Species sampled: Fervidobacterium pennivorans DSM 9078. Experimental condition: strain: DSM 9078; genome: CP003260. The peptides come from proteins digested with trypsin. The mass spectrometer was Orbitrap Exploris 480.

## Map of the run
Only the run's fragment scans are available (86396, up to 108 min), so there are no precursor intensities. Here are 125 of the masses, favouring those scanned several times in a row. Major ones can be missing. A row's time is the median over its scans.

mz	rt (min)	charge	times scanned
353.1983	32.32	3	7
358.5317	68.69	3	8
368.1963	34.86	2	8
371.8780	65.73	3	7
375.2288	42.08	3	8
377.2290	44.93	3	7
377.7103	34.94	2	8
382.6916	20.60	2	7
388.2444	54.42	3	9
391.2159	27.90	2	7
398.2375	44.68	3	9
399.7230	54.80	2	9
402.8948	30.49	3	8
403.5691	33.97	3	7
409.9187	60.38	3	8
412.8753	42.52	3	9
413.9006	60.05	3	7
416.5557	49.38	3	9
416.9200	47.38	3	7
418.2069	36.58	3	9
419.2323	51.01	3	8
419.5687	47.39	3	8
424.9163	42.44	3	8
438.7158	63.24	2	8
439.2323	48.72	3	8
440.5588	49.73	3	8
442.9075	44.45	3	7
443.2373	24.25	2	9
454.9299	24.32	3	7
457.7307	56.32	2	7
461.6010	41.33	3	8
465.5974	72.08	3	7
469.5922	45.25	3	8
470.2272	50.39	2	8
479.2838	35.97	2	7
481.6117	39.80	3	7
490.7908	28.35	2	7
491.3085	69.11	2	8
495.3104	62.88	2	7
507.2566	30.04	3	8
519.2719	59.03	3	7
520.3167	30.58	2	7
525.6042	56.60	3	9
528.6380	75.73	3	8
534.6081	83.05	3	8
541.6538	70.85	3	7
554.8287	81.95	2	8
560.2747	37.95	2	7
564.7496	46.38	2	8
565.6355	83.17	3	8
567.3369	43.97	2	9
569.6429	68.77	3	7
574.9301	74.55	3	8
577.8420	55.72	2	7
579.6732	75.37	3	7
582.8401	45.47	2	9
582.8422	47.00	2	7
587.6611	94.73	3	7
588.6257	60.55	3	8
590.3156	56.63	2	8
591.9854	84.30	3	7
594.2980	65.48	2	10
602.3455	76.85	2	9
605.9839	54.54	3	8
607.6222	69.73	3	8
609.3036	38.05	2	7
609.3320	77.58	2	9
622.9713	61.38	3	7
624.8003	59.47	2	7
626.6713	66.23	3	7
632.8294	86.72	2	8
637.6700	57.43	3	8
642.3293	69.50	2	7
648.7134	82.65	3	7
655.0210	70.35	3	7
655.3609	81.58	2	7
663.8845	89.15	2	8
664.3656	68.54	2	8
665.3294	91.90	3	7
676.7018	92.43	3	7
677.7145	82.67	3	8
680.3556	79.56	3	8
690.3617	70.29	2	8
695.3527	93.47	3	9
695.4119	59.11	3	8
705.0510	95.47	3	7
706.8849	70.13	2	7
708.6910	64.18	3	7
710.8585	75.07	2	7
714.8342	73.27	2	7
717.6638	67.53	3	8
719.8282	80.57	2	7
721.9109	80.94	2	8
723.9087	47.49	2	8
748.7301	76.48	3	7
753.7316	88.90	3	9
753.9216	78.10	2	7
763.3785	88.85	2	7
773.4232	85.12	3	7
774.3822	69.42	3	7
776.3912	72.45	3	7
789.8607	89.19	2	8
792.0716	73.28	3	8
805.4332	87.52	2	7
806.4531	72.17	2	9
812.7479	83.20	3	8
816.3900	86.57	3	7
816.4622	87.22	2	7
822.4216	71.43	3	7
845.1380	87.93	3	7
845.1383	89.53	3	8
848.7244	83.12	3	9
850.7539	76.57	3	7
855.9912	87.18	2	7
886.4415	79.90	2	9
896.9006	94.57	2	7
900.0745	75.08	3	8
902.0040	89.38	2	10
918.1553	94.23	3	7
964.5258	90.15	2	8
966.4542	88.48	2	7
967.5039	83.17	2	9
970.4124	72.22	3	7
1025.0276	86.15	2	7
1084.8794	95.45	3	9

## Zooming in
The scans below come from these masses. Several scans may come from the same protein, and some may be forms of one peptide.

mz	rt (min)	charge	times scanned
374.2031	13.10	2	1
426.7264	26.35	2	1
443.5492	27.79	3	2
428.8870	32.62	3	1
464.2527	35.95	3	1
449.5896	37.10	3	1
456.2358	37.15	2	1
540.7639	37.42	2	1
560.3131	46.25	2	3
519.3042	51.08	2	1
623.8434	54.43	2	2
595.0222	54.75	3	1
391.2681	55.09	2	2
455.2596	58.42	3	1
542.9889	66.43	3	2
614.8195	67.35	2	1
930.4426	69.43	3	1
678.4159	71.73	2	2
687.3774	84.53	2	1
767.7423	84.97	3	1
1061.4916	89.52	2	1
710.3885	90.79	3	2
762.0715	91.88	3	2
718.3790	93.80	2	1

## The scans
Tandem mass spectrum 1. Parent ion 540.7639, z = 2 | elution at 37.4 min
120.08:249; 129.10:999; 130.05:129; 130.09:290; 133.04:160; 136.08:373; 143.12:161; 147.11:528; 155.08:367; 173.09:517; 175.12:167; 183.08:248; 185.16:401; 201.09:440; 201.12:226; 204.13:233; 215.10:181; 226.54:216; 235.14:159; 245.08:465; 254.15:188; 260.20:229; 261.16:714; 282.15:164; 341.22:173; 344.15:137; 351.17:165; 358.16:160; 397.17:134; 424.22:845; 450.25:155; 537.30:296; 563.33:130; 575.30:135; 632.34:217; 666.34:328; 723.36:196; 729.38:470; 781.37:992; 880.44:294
Annotation: 147.11 is y1; 204.13 is y2; 261.16 is y3; 424.22 is y4; 537.30 is y5; 666.34 is y6; 781.37 is y7; 880.44 is y8; 201.09 is b2; 129.10 is y1-H2O; 130.09 is y1-NH3; 183.08 is b2-H2O; 282.15 is b3-H2O; 397.17 is b4-H2O; 173.09 is a2; 215.10 is int(VD); 245.08 is int(DE); 344.15 is int(VDE); 358.16 is int(DEI); 136.08 is imm. Y
Candidate: EAVDEIYGGK - confident
Probably mixed in: NVHVLC[Carbamidomethyl]VAPGPTETK (3+), giving 351.17 is b3; 450.25 is b4; 563.33 is b5; 575.30 is y5; 723.36 is b6; 729.38 is y7

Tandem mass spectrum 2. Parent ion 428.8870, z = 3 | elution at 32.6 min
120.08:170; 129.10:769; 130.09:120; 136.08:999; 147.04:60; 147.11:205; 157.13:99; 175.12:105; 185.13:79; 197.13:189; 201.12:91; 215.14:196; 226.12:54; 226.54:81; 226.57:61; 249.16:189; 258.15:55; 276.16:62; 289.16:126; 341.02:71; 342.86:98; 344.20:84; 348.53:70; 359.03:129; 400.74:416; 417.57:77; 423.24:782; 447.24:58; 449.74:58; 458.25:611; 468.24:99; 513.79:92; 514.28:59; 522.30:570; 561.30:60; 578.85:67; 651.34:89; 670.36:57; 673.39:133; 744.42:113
Annotation: 147.11 is y1; 276.16 is y2; 651.34 is y5; 447.24 is y7++; 561.30 is y9++; 129.10 is y1-H2O; 130.09 is y1-NH3; 258.15 is y2-H2O; 249.16 is a2; 120.08 is imm. F; 136.08 is imm. Y
Candidate: YLDNKEVFEK - confident

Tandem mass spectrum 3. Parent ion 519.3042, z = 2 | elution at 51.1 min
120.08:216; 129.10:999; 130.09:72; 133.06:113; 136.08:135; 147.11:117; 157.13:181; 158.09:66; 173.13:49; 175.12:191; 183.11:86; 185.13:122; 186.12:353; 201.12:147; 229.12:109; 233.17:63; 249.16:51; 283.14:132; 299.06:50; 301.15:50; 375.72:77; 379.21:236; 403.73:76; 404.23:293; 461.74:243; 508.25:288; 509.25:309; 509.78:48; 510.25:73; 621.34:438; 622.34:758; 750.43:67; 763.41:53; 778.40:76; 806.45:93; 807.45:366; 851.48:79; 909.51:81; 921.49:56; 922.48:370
Annotation: 147.11 is y1; 909.51 is y7; 778.40 is b6; 129.10 is y1-H2O; 130.09 is y1-NH3; 120.08 is imm. F; 136.08 is imm. Y
Candidate: KPYLFELK - probable

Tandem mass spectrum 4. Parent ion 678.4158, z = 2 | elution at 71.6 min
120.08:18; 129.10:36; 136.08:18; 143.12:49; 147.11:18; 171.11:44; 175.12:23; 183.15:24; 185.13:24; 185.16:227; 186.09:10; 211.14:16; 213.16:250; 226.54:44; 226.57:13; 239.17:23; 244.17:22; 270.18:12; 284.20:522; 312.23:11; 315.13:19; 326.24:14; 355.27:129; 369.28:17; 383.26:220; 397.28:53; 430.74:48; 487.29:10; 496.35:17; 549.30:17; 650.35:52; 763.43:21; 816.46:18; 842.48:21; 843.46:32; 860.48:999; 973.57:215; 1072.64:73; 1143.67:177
Annotation: 175.12 is y1; 549.30 is y5; 650.35 is y6; 763.43 is y7; 860.48 is y8; 430.74 is y8++; 973.57 is y9; 487.29 is y9++; 1072.64 is y10; 1143.67 is y11; 213.16 is b2; 284.20 is b3; 383.26 is b4; 496.35 is b5; 842.48 is y8-H2O; 843.46 is y8-NH3; 185.16 is a2; 355.27 is a4; 143.12 is int(AV-CO); 171.11 is int(AV); 183.15 is int(IP-CO); 185.13 is int(IA); 211.14 is int(IP); 397.28 is int(IAVI)
Candidate: VIAVIPITSTVSR - confident

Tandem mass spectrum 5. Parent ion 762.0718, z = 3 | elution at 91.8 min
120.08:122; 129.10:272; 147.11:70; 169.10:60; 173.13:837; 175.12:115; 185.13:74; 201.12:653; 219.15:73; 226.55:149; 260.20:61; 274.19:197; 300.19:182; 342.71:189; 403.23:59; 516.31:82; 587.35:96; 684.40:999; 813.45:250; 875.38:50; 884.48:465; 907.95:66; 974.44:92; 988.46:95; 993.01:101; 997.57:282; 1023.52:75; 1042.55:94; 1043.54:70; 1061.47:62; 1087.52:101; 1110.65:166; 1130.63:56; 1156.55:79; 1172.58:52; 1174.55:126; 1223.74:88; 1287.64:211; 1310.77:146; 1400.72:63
Annotation: 175.12 is y1; 274.19 is y2; 403.23 is y3; 516.31 is y4; 587.35 is y5; 684.40 is y6; 342.71 is y6++; 813.45 is y7; 884.48 is y8; 997.57 is y9; 1110.65 is y10; 1223.74 is y11; 1310.77 is y12; 993.01 is y18++; 1042.55 is y19++; 201.12 is b2; 300.19 is b3; 974.44 is b9; 1061.47 is b10; 1174.55 is b11; 1287.64 is b12; 1400.72 is b13; 1156.55 is b11-H2O; 173.13 is a2; 169.10 is int(PA); 185.13 is int(LA); 120.08 is imm. F
Candidate: SIVFMDSGHSLLLAEPALEVR - possible; SIVFMDSGHSLLLAEPAIEVR - possible

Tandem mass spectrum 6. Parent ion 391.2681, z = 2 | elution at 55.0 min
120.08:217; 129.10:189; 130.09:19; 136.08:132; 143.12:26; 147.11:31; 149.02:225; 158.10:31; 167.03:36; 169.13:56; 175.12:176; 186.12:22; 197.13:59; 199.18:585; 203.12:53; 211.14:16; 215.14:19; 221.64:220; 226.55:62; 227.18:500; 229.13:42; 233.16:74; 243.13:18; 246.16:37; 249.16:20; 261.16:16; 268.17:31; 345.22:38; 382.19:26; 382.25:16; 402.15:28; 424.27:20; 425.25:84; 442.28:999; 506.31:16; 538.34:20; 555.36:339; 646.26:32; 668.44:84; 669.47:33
Annotation: 175.12 is y1; 246.16 is y2; 345.22 is y3; 442.28 is y4; 221.64 is y4++; 555.36 is y5; 668.44 is y6; 227.18 is b2; 229.13 is y2-NH3; 425.25 is y4-NH3; 538.34 is y5-NH3; 199.18 is a2; 169.13 is int(PV-CO); 197.13 is int(PV); 211.14 is int(IP); 268.17 is int(PVA)
Candidate: LLIPVAR - confident

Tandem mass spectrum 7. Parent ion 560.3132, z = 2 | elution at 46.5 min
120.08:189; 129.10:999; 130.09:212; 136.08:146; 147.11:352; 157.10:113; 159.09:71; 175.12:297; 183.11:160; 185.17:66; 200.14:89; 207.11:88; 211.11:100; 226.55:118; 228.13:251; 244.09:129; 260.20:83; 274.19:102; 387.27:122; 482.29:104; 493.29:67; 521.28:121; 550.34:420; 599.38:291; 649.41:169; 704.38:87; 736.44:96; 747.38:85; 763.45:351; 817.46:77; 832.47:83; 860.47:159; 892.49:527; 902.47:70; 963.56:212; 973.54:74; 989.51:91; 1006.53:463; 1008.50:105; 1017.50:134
Annotation: 175.12 is y1; 274.19 is y2; 387.27 is y3; 550.34 is y4; 649.41 is y5; 763.45 is y6; 892.49 is y7; 1006.53 is y8; 228.13 is b2; 989.51 is y8-NH3; 211.11 is b2-NH3; 200.14 is a2; 244.09 is int(NE); 136.08 is imm. Y
Candidate: INENVYIVR - confident

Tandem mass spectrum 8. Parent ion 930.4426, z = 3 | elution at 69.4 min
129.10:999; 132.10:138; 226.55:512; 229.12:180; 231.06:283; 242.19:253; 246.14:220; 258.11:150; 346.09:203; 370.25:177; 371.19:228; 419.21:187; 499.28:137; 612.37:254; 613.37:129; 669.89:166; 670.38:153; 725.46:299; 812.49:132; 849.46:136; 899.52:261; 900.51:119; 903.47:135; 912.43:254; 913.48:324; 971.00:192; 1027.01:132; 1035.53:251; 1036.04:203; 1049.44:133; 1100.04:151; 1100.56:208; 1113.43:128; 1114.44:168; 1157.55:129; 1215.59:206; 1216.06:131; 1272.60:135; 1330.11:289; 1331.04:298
Annotation: 132.10 is y1; 246.14 is y2; 242.19 is b2; 370.25 is b3; 499.28 is b4; 612.37 is b5; 725.46 is b6; 812.49 is b7; 899.52 is b8; 669.89 is b12++; 849.46 is b15++; 971.00 is b17++; 1035.53 is b18++; 1100.04 is b19++; 1157.55 is b20++; 1272.60 is b22++; 229.12 is y2-NH3; 1330.11 is y23-NH3++; 1027.01 is b18-NH3++; 231.06 is int(DD); 258.11 is int(QE); 346.09 is int(DDD); 371.19 is int(QEL)
Candidate: LKQELLSSPVSRPFDENEEDDDNL - confident

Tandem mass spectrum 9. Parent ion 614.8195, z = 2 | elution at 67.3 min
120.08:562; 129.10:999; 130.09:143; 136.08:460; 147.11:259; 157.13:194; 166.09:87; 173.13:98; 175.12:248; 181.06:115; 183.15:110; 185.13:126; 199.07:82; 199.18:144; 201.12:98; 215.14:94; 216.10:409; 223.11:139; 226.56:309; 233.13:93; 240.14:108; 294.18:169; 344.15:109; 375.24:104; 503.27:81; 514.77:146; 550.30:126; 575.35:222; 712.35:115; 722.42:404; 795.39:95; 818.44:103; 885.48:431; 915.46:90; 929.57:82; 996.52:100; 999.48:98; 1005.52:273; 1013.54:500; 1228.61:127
Annotation: 175.12 is y1; 375.24 is y3; 575.35 is y5; 722.42 is y6; 885.48 is y7; 1013.54 is y8; 216.10 is b2; 344.15 is b3; 996.52 is y8-NH3; 199.07 is b2-NH3; 173.13 is int(SI-CO); 201.12 is int(SI); 120.08 is imm. F; 136.08 is imm. Y
Candidate: SQQYFSILSR - confident

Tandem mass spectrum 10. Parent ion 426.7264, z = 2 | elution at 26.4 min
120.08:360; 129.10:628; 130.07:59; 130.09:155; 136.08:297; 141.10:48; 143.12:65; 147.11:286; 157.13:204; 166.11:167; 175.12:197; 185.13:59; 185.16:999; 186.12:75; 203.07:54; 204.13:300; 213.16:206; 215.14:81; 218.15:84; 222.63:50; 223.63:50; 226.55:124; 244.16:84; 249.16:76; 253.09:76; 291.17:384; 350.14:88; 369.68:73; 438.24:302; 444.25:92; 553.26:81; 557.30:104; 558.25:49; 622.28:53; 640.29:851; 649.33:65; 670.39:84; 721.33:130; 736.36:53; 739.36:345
Annotation: 147.11 is y1; 204.13 is y2; 291.17 is y3; 438.24 is y4; 553.26 is y5; 640.29 is y6; 739.36 is y7; 213.16 is b2; 129.10 is y1-H2O; 130.09 is y1-NH3; 186.12 is y2-H2O; 622.28 is y6-H2O; 185.16 is a2; 203.07 is int(SD); 350.14 is int(SDF); 120.08 is imm. F
Candidate: IVSDFSGK - confident

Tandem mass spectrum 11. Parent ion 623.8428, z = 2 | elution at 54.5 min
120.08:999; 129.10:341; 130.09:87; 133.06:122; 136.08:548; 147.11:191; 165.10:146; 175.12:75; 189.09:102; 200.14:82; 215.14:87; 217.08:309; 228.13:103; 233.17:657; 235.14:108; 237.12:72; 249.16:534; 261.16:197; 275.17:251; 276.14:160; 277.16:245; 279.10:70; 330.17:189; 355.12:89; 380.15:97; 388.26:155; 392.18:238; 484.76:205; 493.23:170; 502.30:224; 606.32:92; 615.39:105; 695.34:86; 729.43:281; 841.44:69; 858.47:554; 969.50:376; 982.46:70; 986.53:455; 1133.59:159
Annotation: 147.11 is y1; 275.17 is y3; 388.26 is y4; 502.30 is y5; 729.43 is y7; 858.47 is y8; 986.53 is y9; 1133.59 is y10; 261.16 is b2; 129.10 is y1-H2O; 130.09 is y1-NH3; 200.14 is y2-H2O; 841.44 is y8-NH3; 969.50 is y9-NH3; 484.76 is y9-H2O++; 233.17 is a2; 228.13 is int(NL); 276.14 is int(FQ); 120.08 is imm. F
Candidate: IFQENLNIGAK - confident

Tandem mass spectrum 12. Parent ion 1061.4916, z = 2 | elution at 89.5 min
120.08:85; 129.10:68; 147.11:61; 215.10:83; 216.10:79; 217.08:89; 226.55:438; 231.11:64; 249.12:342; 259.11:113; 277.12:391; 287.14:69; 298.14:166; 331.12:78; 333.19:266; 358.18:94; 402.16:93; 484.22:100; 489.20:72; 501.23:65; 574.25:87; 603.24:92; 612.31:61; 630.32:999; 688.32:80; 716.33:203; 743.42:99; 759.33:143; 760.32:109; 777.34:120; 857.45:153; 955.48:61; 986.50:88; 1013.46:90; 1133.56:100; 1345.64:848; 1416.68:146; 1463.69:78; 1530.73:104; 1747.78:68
Annotation: 147.11 is y1; 333.19 is y2; 630.32 is y5; 857.45 is y7; 986.50 is y8; 1133.56 is y9; 1345.64 is y11; 1416.68 is y12; 1530.73 is y13; 277.12 is b2; 777.34 is b7; 129.10 is y1-H2O; 612.31 is y5-H2O; 259.11 is b2-H2O; 358.18 is b3-H2O; 574.25 is b5-H2O; 759.33 is b7-H2O; 760.32 is b7-NH3; 249.12 is a2; 215.10 is int(VD); 216.10 is int(TN); 217.08 is int(DT); 287.14 is int(TNA); 298.14 is int(PAE); 331.12 is int(DTN); 484.22 is int(PAEW); 489.20 is int(PDFE); 603.24 is int(PDFEN); 716.33 is int(PDFENL); 120.08 is imm. F
Candidate: EFVDTNAPDFENLPAEWK - confident

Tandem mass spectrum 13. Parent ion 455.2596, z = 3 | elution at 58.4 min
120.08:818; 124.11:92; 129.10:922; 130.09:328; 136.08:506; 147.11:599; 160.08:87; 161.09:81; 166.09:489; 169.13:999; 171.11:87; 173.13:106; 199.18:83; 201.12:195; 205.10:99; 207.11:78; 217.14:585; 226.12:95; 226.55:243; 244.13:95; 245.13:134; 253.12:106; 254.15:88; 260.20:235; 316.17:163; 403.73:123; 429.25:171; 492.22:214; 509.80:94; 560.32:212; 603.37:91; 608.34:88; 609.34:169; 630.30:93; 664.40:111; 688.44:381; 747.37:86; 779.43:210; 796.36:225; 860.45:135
Annotation: 147.11 is y1; 260.20 is y2; 688.44 is y6; 509.80 is y9++; 560.32 is y10++; 245.13 is b2; 129.10 is y1-H2O; 130.09 is y1-NH3; 217.14 is a2; 316.17 is int(PFA); 429.25 is int(PFAL); 120.08 is imm. F
Candidate: LMTSDKPFALIK - probable

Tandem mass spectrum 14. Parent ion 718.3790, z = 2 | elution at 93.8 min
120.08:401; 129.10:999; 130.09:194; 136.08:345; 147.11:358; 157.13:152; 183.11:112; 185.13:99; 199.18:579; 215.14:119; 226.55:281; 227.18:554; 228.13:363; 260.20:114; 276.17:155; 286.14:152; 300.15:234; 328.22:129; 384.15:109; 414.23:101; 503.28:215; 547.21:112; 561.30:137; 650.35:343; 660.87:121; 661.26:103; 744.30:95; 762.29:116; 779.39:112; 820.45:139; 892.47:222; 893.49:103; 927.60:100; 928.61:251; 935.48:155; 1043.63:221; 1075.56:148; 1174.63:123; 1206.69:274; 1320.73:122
Annotation: 147.11 is y1; 260.20 is y2; 650.35 is y5; 779.39 is y6; 892.47 is y7; 503.28 is y8++; 185.13 is b2; 300.15 is b3; 129.10 is y1-H2O; 130.09 is y1-NH3; 157.13 is a2; 120.08 is imm. F
Candidate: LADMLIEEFNLK - confident

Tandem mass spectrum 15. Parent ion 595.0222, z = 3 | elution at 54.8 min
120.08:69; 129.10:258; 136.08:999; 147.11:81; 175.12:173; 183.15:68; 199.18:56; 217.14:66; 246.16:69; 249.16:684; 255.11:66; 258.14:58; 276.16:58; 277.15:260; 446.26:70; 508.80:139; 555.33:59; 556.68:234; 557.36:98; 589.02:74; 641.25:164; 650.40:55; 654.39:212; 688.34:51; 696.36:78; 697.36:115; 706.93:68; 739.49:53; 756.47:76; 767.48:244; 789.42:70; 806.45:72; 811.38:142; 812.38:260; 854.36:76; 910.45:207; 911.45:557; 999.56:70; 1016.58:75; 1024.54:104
Annotation: 175.12 is y1; 806.45 is y7; 1016.58 is y9; 508.80 is y9++; 650.40 is y12++; 706.93 is y13++; 756.47 is y14++; 556.68 is y15+++; 555.33 is b5; 654.39 is b6; 767.48 is b7; 789.42 is y7-NH3; 999.56 is y9-NH3; 255.11 is b2-NH3; 739.49 is a7; 589.02 is prec-H2O+++
Candidate: DRVIAVIPITSTVSRR - confident
Probably mixed in: YLVDSYGIEK (2+), giving 147.11 is y1; 276.16 is y2; 277.15 is b2; 446.26 is y4; 696.36 is y6; 811.38 is y7; 910.45 is y8; 911.45 is b8

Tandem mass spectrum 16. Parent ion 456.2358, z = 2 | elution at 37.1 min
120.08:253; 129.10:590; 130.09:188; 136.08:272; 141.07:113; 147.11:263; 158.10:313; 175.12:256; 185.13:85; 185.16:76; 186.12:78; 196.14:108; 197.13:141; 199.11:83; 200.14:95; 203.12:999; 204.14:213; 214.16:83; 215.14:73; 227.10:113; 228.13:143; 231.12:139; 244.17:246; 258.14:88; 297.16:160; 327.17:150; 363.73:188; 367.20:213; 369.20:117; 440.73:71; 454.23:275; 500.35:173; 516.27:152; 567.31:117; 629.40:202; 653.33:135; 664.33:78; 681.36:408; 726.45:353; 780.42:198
Annotation: 147.11 is y1; 204.14 is y2; 367.20 is y3; 454.23 is y4; 567.31 is y5; 681.36 is y6; 780.42 is y7; 231.12 is b2; 129.10 is y1-H2O; 130.09 is y1-NH3; 186.12 is y2-H2O; 664.33 is y6-NH3; 203.12 is a2; 200.14 is int(NL-CO); 228.13 is int(NL); 136.08 is imm. Y
Candidate: MVNLSYGK - confident

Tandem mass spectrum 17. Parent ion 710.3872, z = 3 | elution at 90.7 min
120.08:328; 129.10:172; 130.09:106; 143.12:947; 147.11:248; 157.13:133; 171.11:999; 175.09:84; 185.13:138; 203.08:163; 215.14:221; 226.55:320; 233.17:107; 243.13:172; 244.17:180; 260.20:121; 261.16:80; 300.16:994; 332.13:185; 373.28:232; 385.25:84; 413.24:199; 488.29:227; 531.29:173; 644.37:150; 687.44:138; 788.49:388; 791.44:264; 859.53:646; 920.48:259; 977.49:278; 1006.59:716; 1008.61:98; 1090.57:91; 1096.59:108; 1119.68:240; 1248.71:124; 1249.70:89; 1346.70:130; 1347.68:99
Annotation: 531.29 is y4; 644.37 is y5; 791.44 is y6; 920.48 is y7; 1346.70 is y11; 185.13 is b2; 300.16 is b3; 413.24 is b4; 1096.59 is b10; 157.13 is a2; 385.25 is a4; 120.08 is imm. F
Candidate: IADLIKEPSEIEFLNELR - confident
Probably mixed in: GIELFATNSILIK (2+), giving 147.11 is y1; 171.11 is b2; 260.20 is y2; 373.28 is y3; 687.44 is y6; 788.49 is y7; 859.53 is y8; 1006.59 is y9; 1119.68 is y10; 1248.71 is y11

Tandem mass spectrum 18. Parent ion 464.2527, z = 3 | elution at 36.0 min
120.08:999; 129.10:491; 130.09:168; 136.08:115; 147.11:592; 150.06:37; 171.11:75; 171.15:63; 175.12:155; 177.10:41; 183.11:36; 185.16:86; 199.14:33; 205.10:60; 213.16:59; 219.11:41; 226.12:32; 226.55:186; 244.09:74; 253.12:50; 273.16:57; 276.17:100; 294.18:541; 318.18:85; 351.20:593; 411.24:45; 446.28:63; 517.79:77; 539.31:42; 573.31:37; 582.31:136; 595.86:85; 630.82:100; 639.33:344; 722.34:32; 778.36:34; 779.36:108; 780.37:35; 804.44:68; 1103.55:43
Annotation: 175.12 is y1; 273.16 is y4++; 411.24 is y6++; 517.79 is y8++; 582.31 is y9++; 639.33 is y10++; 804.44 is y6-NH3; 573.31 is y9-H2O++; 630.82 is y10-NH3++; 136.08 is imm. Y
Candidate: INENVYIVRDR - confident

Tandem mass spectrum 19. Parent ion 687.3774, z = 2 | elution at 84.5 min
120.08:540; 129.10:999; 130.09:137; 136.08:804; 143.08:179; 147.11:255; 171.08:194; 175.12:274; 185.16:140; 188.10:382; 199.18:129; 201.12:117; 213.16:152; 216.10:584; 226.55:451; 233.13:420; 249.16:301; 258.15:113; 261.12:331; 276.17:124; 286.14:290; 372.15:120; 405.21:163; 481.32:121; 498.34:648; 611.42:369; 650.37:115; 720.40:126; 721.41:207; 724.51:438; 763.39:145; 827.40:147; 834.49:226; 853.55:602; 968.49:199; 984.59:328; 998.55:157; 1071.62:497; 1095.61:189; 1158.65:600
Annotation: 175.12 is y1; 498.34 is y4; 611.42 is y5; 724.51 is y6; 853.55 is y7; 984.59 is y8; 1071.62 is y9; 1158.65 is y10; 216.10 is b2; 481.32 is y4-NH3; 372.15 is b4-H2O; 188.10 is a2
Candidate: NTSSMEIIPLLR - confident

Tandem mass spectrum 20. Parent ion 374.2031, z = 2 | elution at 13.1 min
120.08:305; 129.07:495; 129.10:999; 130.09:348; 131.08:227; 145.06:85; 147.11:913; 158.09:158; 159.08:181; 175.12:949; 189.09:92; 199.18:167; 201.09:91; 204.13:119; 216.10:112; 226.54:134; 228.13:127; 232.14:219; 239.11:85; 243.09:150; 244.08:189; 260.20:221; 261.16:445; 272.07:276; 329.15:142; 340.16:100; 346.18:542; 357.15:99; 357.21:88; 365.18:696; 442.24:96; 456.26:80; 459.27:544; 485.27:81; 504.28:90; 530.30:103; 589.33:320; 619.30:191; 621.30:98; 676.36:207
Annotation: 147.11 is y1; 204.13 is y2; 261.16 is y3; 589.33 is y6; 676.36 is y7; 159.08 is b2; 129.10 is y1-H2O; 130.09 is y1-NH3; 357.21 is y4-NH3; 485.27 is y5-NH3; 131.08 is a2; 228.13 is int(LGG)
Candidate: ASSQLGGK - probable

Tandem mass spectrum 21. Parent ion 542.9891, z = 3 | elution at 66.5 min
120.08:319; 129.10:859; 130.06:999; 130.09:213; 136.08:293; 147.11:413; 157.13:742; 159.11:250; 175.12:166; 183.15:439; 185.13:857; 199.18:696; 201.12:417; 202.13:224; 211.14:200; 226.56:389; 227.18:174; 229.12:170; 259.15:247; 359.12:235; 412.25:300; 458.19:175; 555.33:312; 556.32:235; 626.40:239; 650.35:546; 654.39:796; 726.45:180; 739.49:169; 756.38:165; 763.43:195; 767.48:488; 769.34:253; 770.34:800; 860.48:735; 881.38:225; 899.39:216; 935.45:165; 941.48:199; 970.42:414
Against scan 15, the neutral mass is about 156.10 Da lighter. The peaks in common include that scan's b5, b6, b7 and y1. Shifted by that mass: that scan's y7 to 650.35 (y6 here), y9 to 860.48 (y8 here).
Annotation: 175.12 is y1; 650.35 is y6; 763.43 is y7; 860.48 is y8; 555.33 is b5; 654.39 is b6; 767.48 is b7; 626.40 is a6; 739.49 is a7
Candidate: DRVIAVIPITSTVSR - probable

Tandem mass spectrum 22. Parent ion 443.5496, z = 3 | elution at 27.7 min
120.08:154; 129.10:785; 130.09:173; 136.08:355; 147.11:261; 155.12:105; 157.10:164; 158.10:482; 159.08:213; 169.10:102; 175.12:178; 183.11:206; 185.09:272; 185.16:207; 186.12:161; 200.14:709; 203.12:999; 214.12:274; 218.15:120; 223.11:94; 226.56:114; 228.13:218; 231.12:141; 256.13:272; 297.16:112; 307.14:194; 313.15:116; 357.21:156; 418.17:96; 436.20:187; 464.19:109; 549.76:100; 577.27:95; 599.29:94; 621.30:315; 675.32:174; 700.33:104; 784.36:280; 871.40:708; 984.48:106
Compared with scan 16, this peptide measures about 417.17 Da heavier. The peaks in common include scan 16's b2 and y1. Moved by the same mass: that scan's y2 to 621.30 (y5 here), y3 to 784.36 (y6 here), y4 to 871.40 (y7 here), y5 to 984.48 (y8 here).
Annotation: 147.11 is y1; 307.14 is y2; 621.30 is y5; 784.36 is y6; 871.40 is y7; 984.48 is y8; 549.76 is y9++; 231.12 is b2; 129.10 is y1-H2O; 130.09 is y1-NH3; 418.17 is y3-H2O; 203.12 is a2; 186.12 is int(GK); 200.14 is int(NL-CO); 214.12 is int(VN); 228.13 is int(NL); 136.08 is imm. Y
Candidate: MVNLSYGKEC[Carbamidomethyl]K - confident

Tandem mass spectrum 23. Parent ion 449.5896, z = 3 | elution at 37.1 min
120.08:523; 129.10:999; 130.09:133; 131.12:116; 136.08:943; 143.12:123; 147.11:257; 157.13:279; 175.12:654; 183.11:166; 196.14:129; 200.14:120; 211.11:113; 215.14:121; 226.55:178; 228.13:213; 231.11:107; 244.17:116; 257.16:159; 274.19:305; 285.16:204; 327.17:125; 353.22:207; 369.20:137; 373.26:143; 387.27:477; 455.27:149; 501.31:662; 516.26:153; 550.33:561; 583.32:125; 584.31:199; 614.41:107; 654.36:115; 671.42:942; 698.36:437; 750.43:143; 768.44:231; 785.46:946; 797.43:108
Relative to scan 7, this peptide measures about 227.14 Da heavier. Recurring here: scan 7's y1, y2, y3 and y4. Moved by the same mass: that scan's b2 to 455.27 (b4 here).
Annotation: 175.12 is y1; 274.19 is y2; 387.27 is y3; 550.33 is y4; 455.27 is b4; 584.31 is b5; 698.36 is b6; 797.43 is b7; 257.16 is y2-NH3; 136.08 is imm. Y
Candidate: ARINENVYIVR - confident

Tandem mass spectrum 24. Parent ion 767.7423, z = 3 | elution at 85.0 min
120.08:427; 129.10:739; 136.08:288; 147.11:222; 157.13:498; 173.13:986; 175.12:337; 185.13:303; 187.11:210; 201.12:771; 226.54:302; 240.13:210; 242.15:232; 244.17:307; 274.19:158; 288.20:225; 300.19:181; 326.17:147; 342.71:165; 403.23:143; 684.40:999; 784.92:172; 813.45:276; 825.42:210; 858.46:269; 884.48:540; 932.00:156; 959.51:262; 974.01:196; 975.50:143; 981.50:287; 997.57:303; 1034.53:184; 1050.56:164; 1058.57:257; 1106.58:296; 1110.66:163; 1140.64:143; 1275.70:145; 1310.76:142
Annotation: 175.12 is y1; 274.19 is y2; 403.23 is y3; 684.40 is y6; 342.71 is y6++; 813.45 is y7; 884.48 is y8; 997.57 is y9; 1110.66 is y10; 1310.76 is y12; 201.12 is b2; 300.19 is b3; 173.13 is a2; 157.13 is int(LA-CO); 185.13 is int(LA); 120.08 is imm. F
Candidate: SIVFM[Oxidation]DSGHSLLLAEPALEVR as its M+1 isotope - possible; SIVFM[Oxidation]DSGHSLLLAEPAIEVR as its M+1 isotope - possible

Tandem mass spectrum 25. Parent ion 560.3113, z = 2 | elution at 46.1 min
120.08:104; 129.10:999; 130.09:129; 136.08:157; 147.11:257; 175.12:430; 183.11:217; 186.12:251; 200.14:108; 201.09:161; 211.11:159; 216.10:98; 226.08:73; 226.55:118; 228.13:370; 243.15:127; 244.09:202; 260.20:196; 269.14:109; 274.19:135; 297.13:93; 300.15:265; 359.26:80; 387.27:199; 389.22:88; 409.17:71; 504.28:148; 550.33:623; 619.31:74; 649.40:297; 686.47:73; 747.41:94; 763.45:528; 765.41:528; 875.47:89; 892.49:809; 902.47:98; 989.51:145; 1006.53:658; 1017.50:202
Same precursor as scan 7 and at about the same time. Recurring here: scan 7's y1, y2, y3, y4, y5, y6, y7 and y8.
Annotation: 175.12 is y1; 274.19 is y2; 387.27 is y3; 550.33 is y4; 649.40 is y5; 763.45 is y6; 892.49 is y7; 1006.53 is y8; 228.13 is b2; 989.51 is y8-NH3; 211.11 is b2-NH3; 200.14 is a2; 216.10 is int(NE-CO); 226.08 is int(NE-H2O); 244.09 is int(NE); 136.08 is imm. Y
Candidate: INENVYIVR - confident

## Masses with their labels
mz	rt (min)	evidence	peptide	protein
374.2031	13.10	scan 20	ASSQLGGK	DUF370 domain-containing protein (H9UCU9)
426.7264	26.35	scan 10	IVSDFSGK	Helicase, type I site-specific restriction-modification system restriction subunit (H9UB10)
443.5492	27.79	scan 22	MVNLSYGKEC[Carbamidomethyl]K	DUF370 domain-containing protein (H9UCU9)
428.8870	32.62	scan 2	YLDNKEVFEK	Helicase, type I site-specific restriction-modification system restriction subunit (H9UB10)
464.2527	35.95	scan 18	INENVYIVRDR	DUF370 domain-containing protein (H9UCU9)
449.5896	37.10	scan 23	ARINENVYIVR	DUF370 domain-containing protein (H9UCU9)
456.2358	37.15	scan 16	MVNLSYGK	DUF370 domain-containing protein (H9UCU9)
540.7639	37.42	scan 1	EAVDEIYGGK	Helicase, type I site-specific restriction-modification system restriction subunit (H9UB10)
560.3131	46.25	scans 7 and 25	INENVYIVR	DUF370 domain-containing protein (H9UCU9)
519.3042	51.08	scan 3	KPYLFELK	Helicase, type I site-specific restriction-modification system restriction subunit (H9UB10)
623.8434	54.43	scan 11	IFQENLNIGAK	Helicase, type I site-specific restriction-modification system restriction subunit (H9UB10)
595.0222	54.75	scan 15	DRVIAVIPITSTVSRR	DUF370 domain-containing protein (H9UCU9)
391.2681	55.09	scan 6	LLIPVAR	Helicase, type I site-specific restriction-modification system restriction subunit (H9UB10)
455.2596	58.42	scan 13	LMTSDKPFALIK	Helicase, type I site-specific restriction-modification system restriction subunit (H9UB10)
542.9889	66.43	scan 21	DRVIAVIPITSTVSR	DUF370 domain-containing protein (H9UCU9)
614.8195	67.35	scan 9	SQQYFSILSR	Helicase, type I site-specific restriction-modification system restriction subunit (H9UB10)
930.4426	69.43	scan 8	LKQELLSSPVSRPFDENEEDDDNL	Helicase, type I site-specific restriction-modification system restriction subunit (H9UB10)
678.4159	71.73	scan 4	VIAVIPITSTVSR	DUF370 domain-containing protein (H9UCU9)
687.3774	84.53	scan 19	NTSSMEIIPLLR	Helicase, type I site-specific restriction-modification system restriction subunit (H9UB10)
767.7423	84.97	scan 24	SIVFM[Oxidation]DSGHSLLLAEPALEVR as its M+1 isotope (I or L uncertain)	DUF370 domain-containing protein (H9UCU9)
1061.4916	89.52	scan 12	EFVDTNAPDFENLPAEWK	Helicase, type I site-specific restriction-modification system restriction subunit (H9UB10)
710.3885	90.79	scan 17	IADLIKEPSEIEFLNELR	Helicase, type I site-specific restriction-modification system restriction subunit (H9UB10)
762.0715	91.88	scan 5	SIVFMDSGHSLLLAEPALEVR (I or L uncertain)	DUF370 domain-containing protein (H9UCU9)
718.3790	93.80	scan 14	LADMLIEEFNLK	Helicase, type I site-specific restriction-modification system restriction subunit (H9UB10)

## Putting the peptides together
- Scans 1, 2, 3, 6, 8, 9, 10, 11, 12, 13, 14, 17 and 19: 13 peptides of Helicase, type I site-specific restriction-modification system restriction subunit (Ferpe_0569, H9UB10). These scans cover residues 13-42, 199-206, 267-276, 316-326, 407-440, 483-494, 501-512, 627-634, 650-656, 789-798 and 840-857 of its 990 residues.
- Scans 4, 5, 7, 15, 16, 18, 20, 21, 22, 23, 24 and 25: 10 peptides of DUF370 domain-containing protein (Ferpe_1262, H9UCU9). These scans cover residues 6-32 and 35-74 of its 79 residues.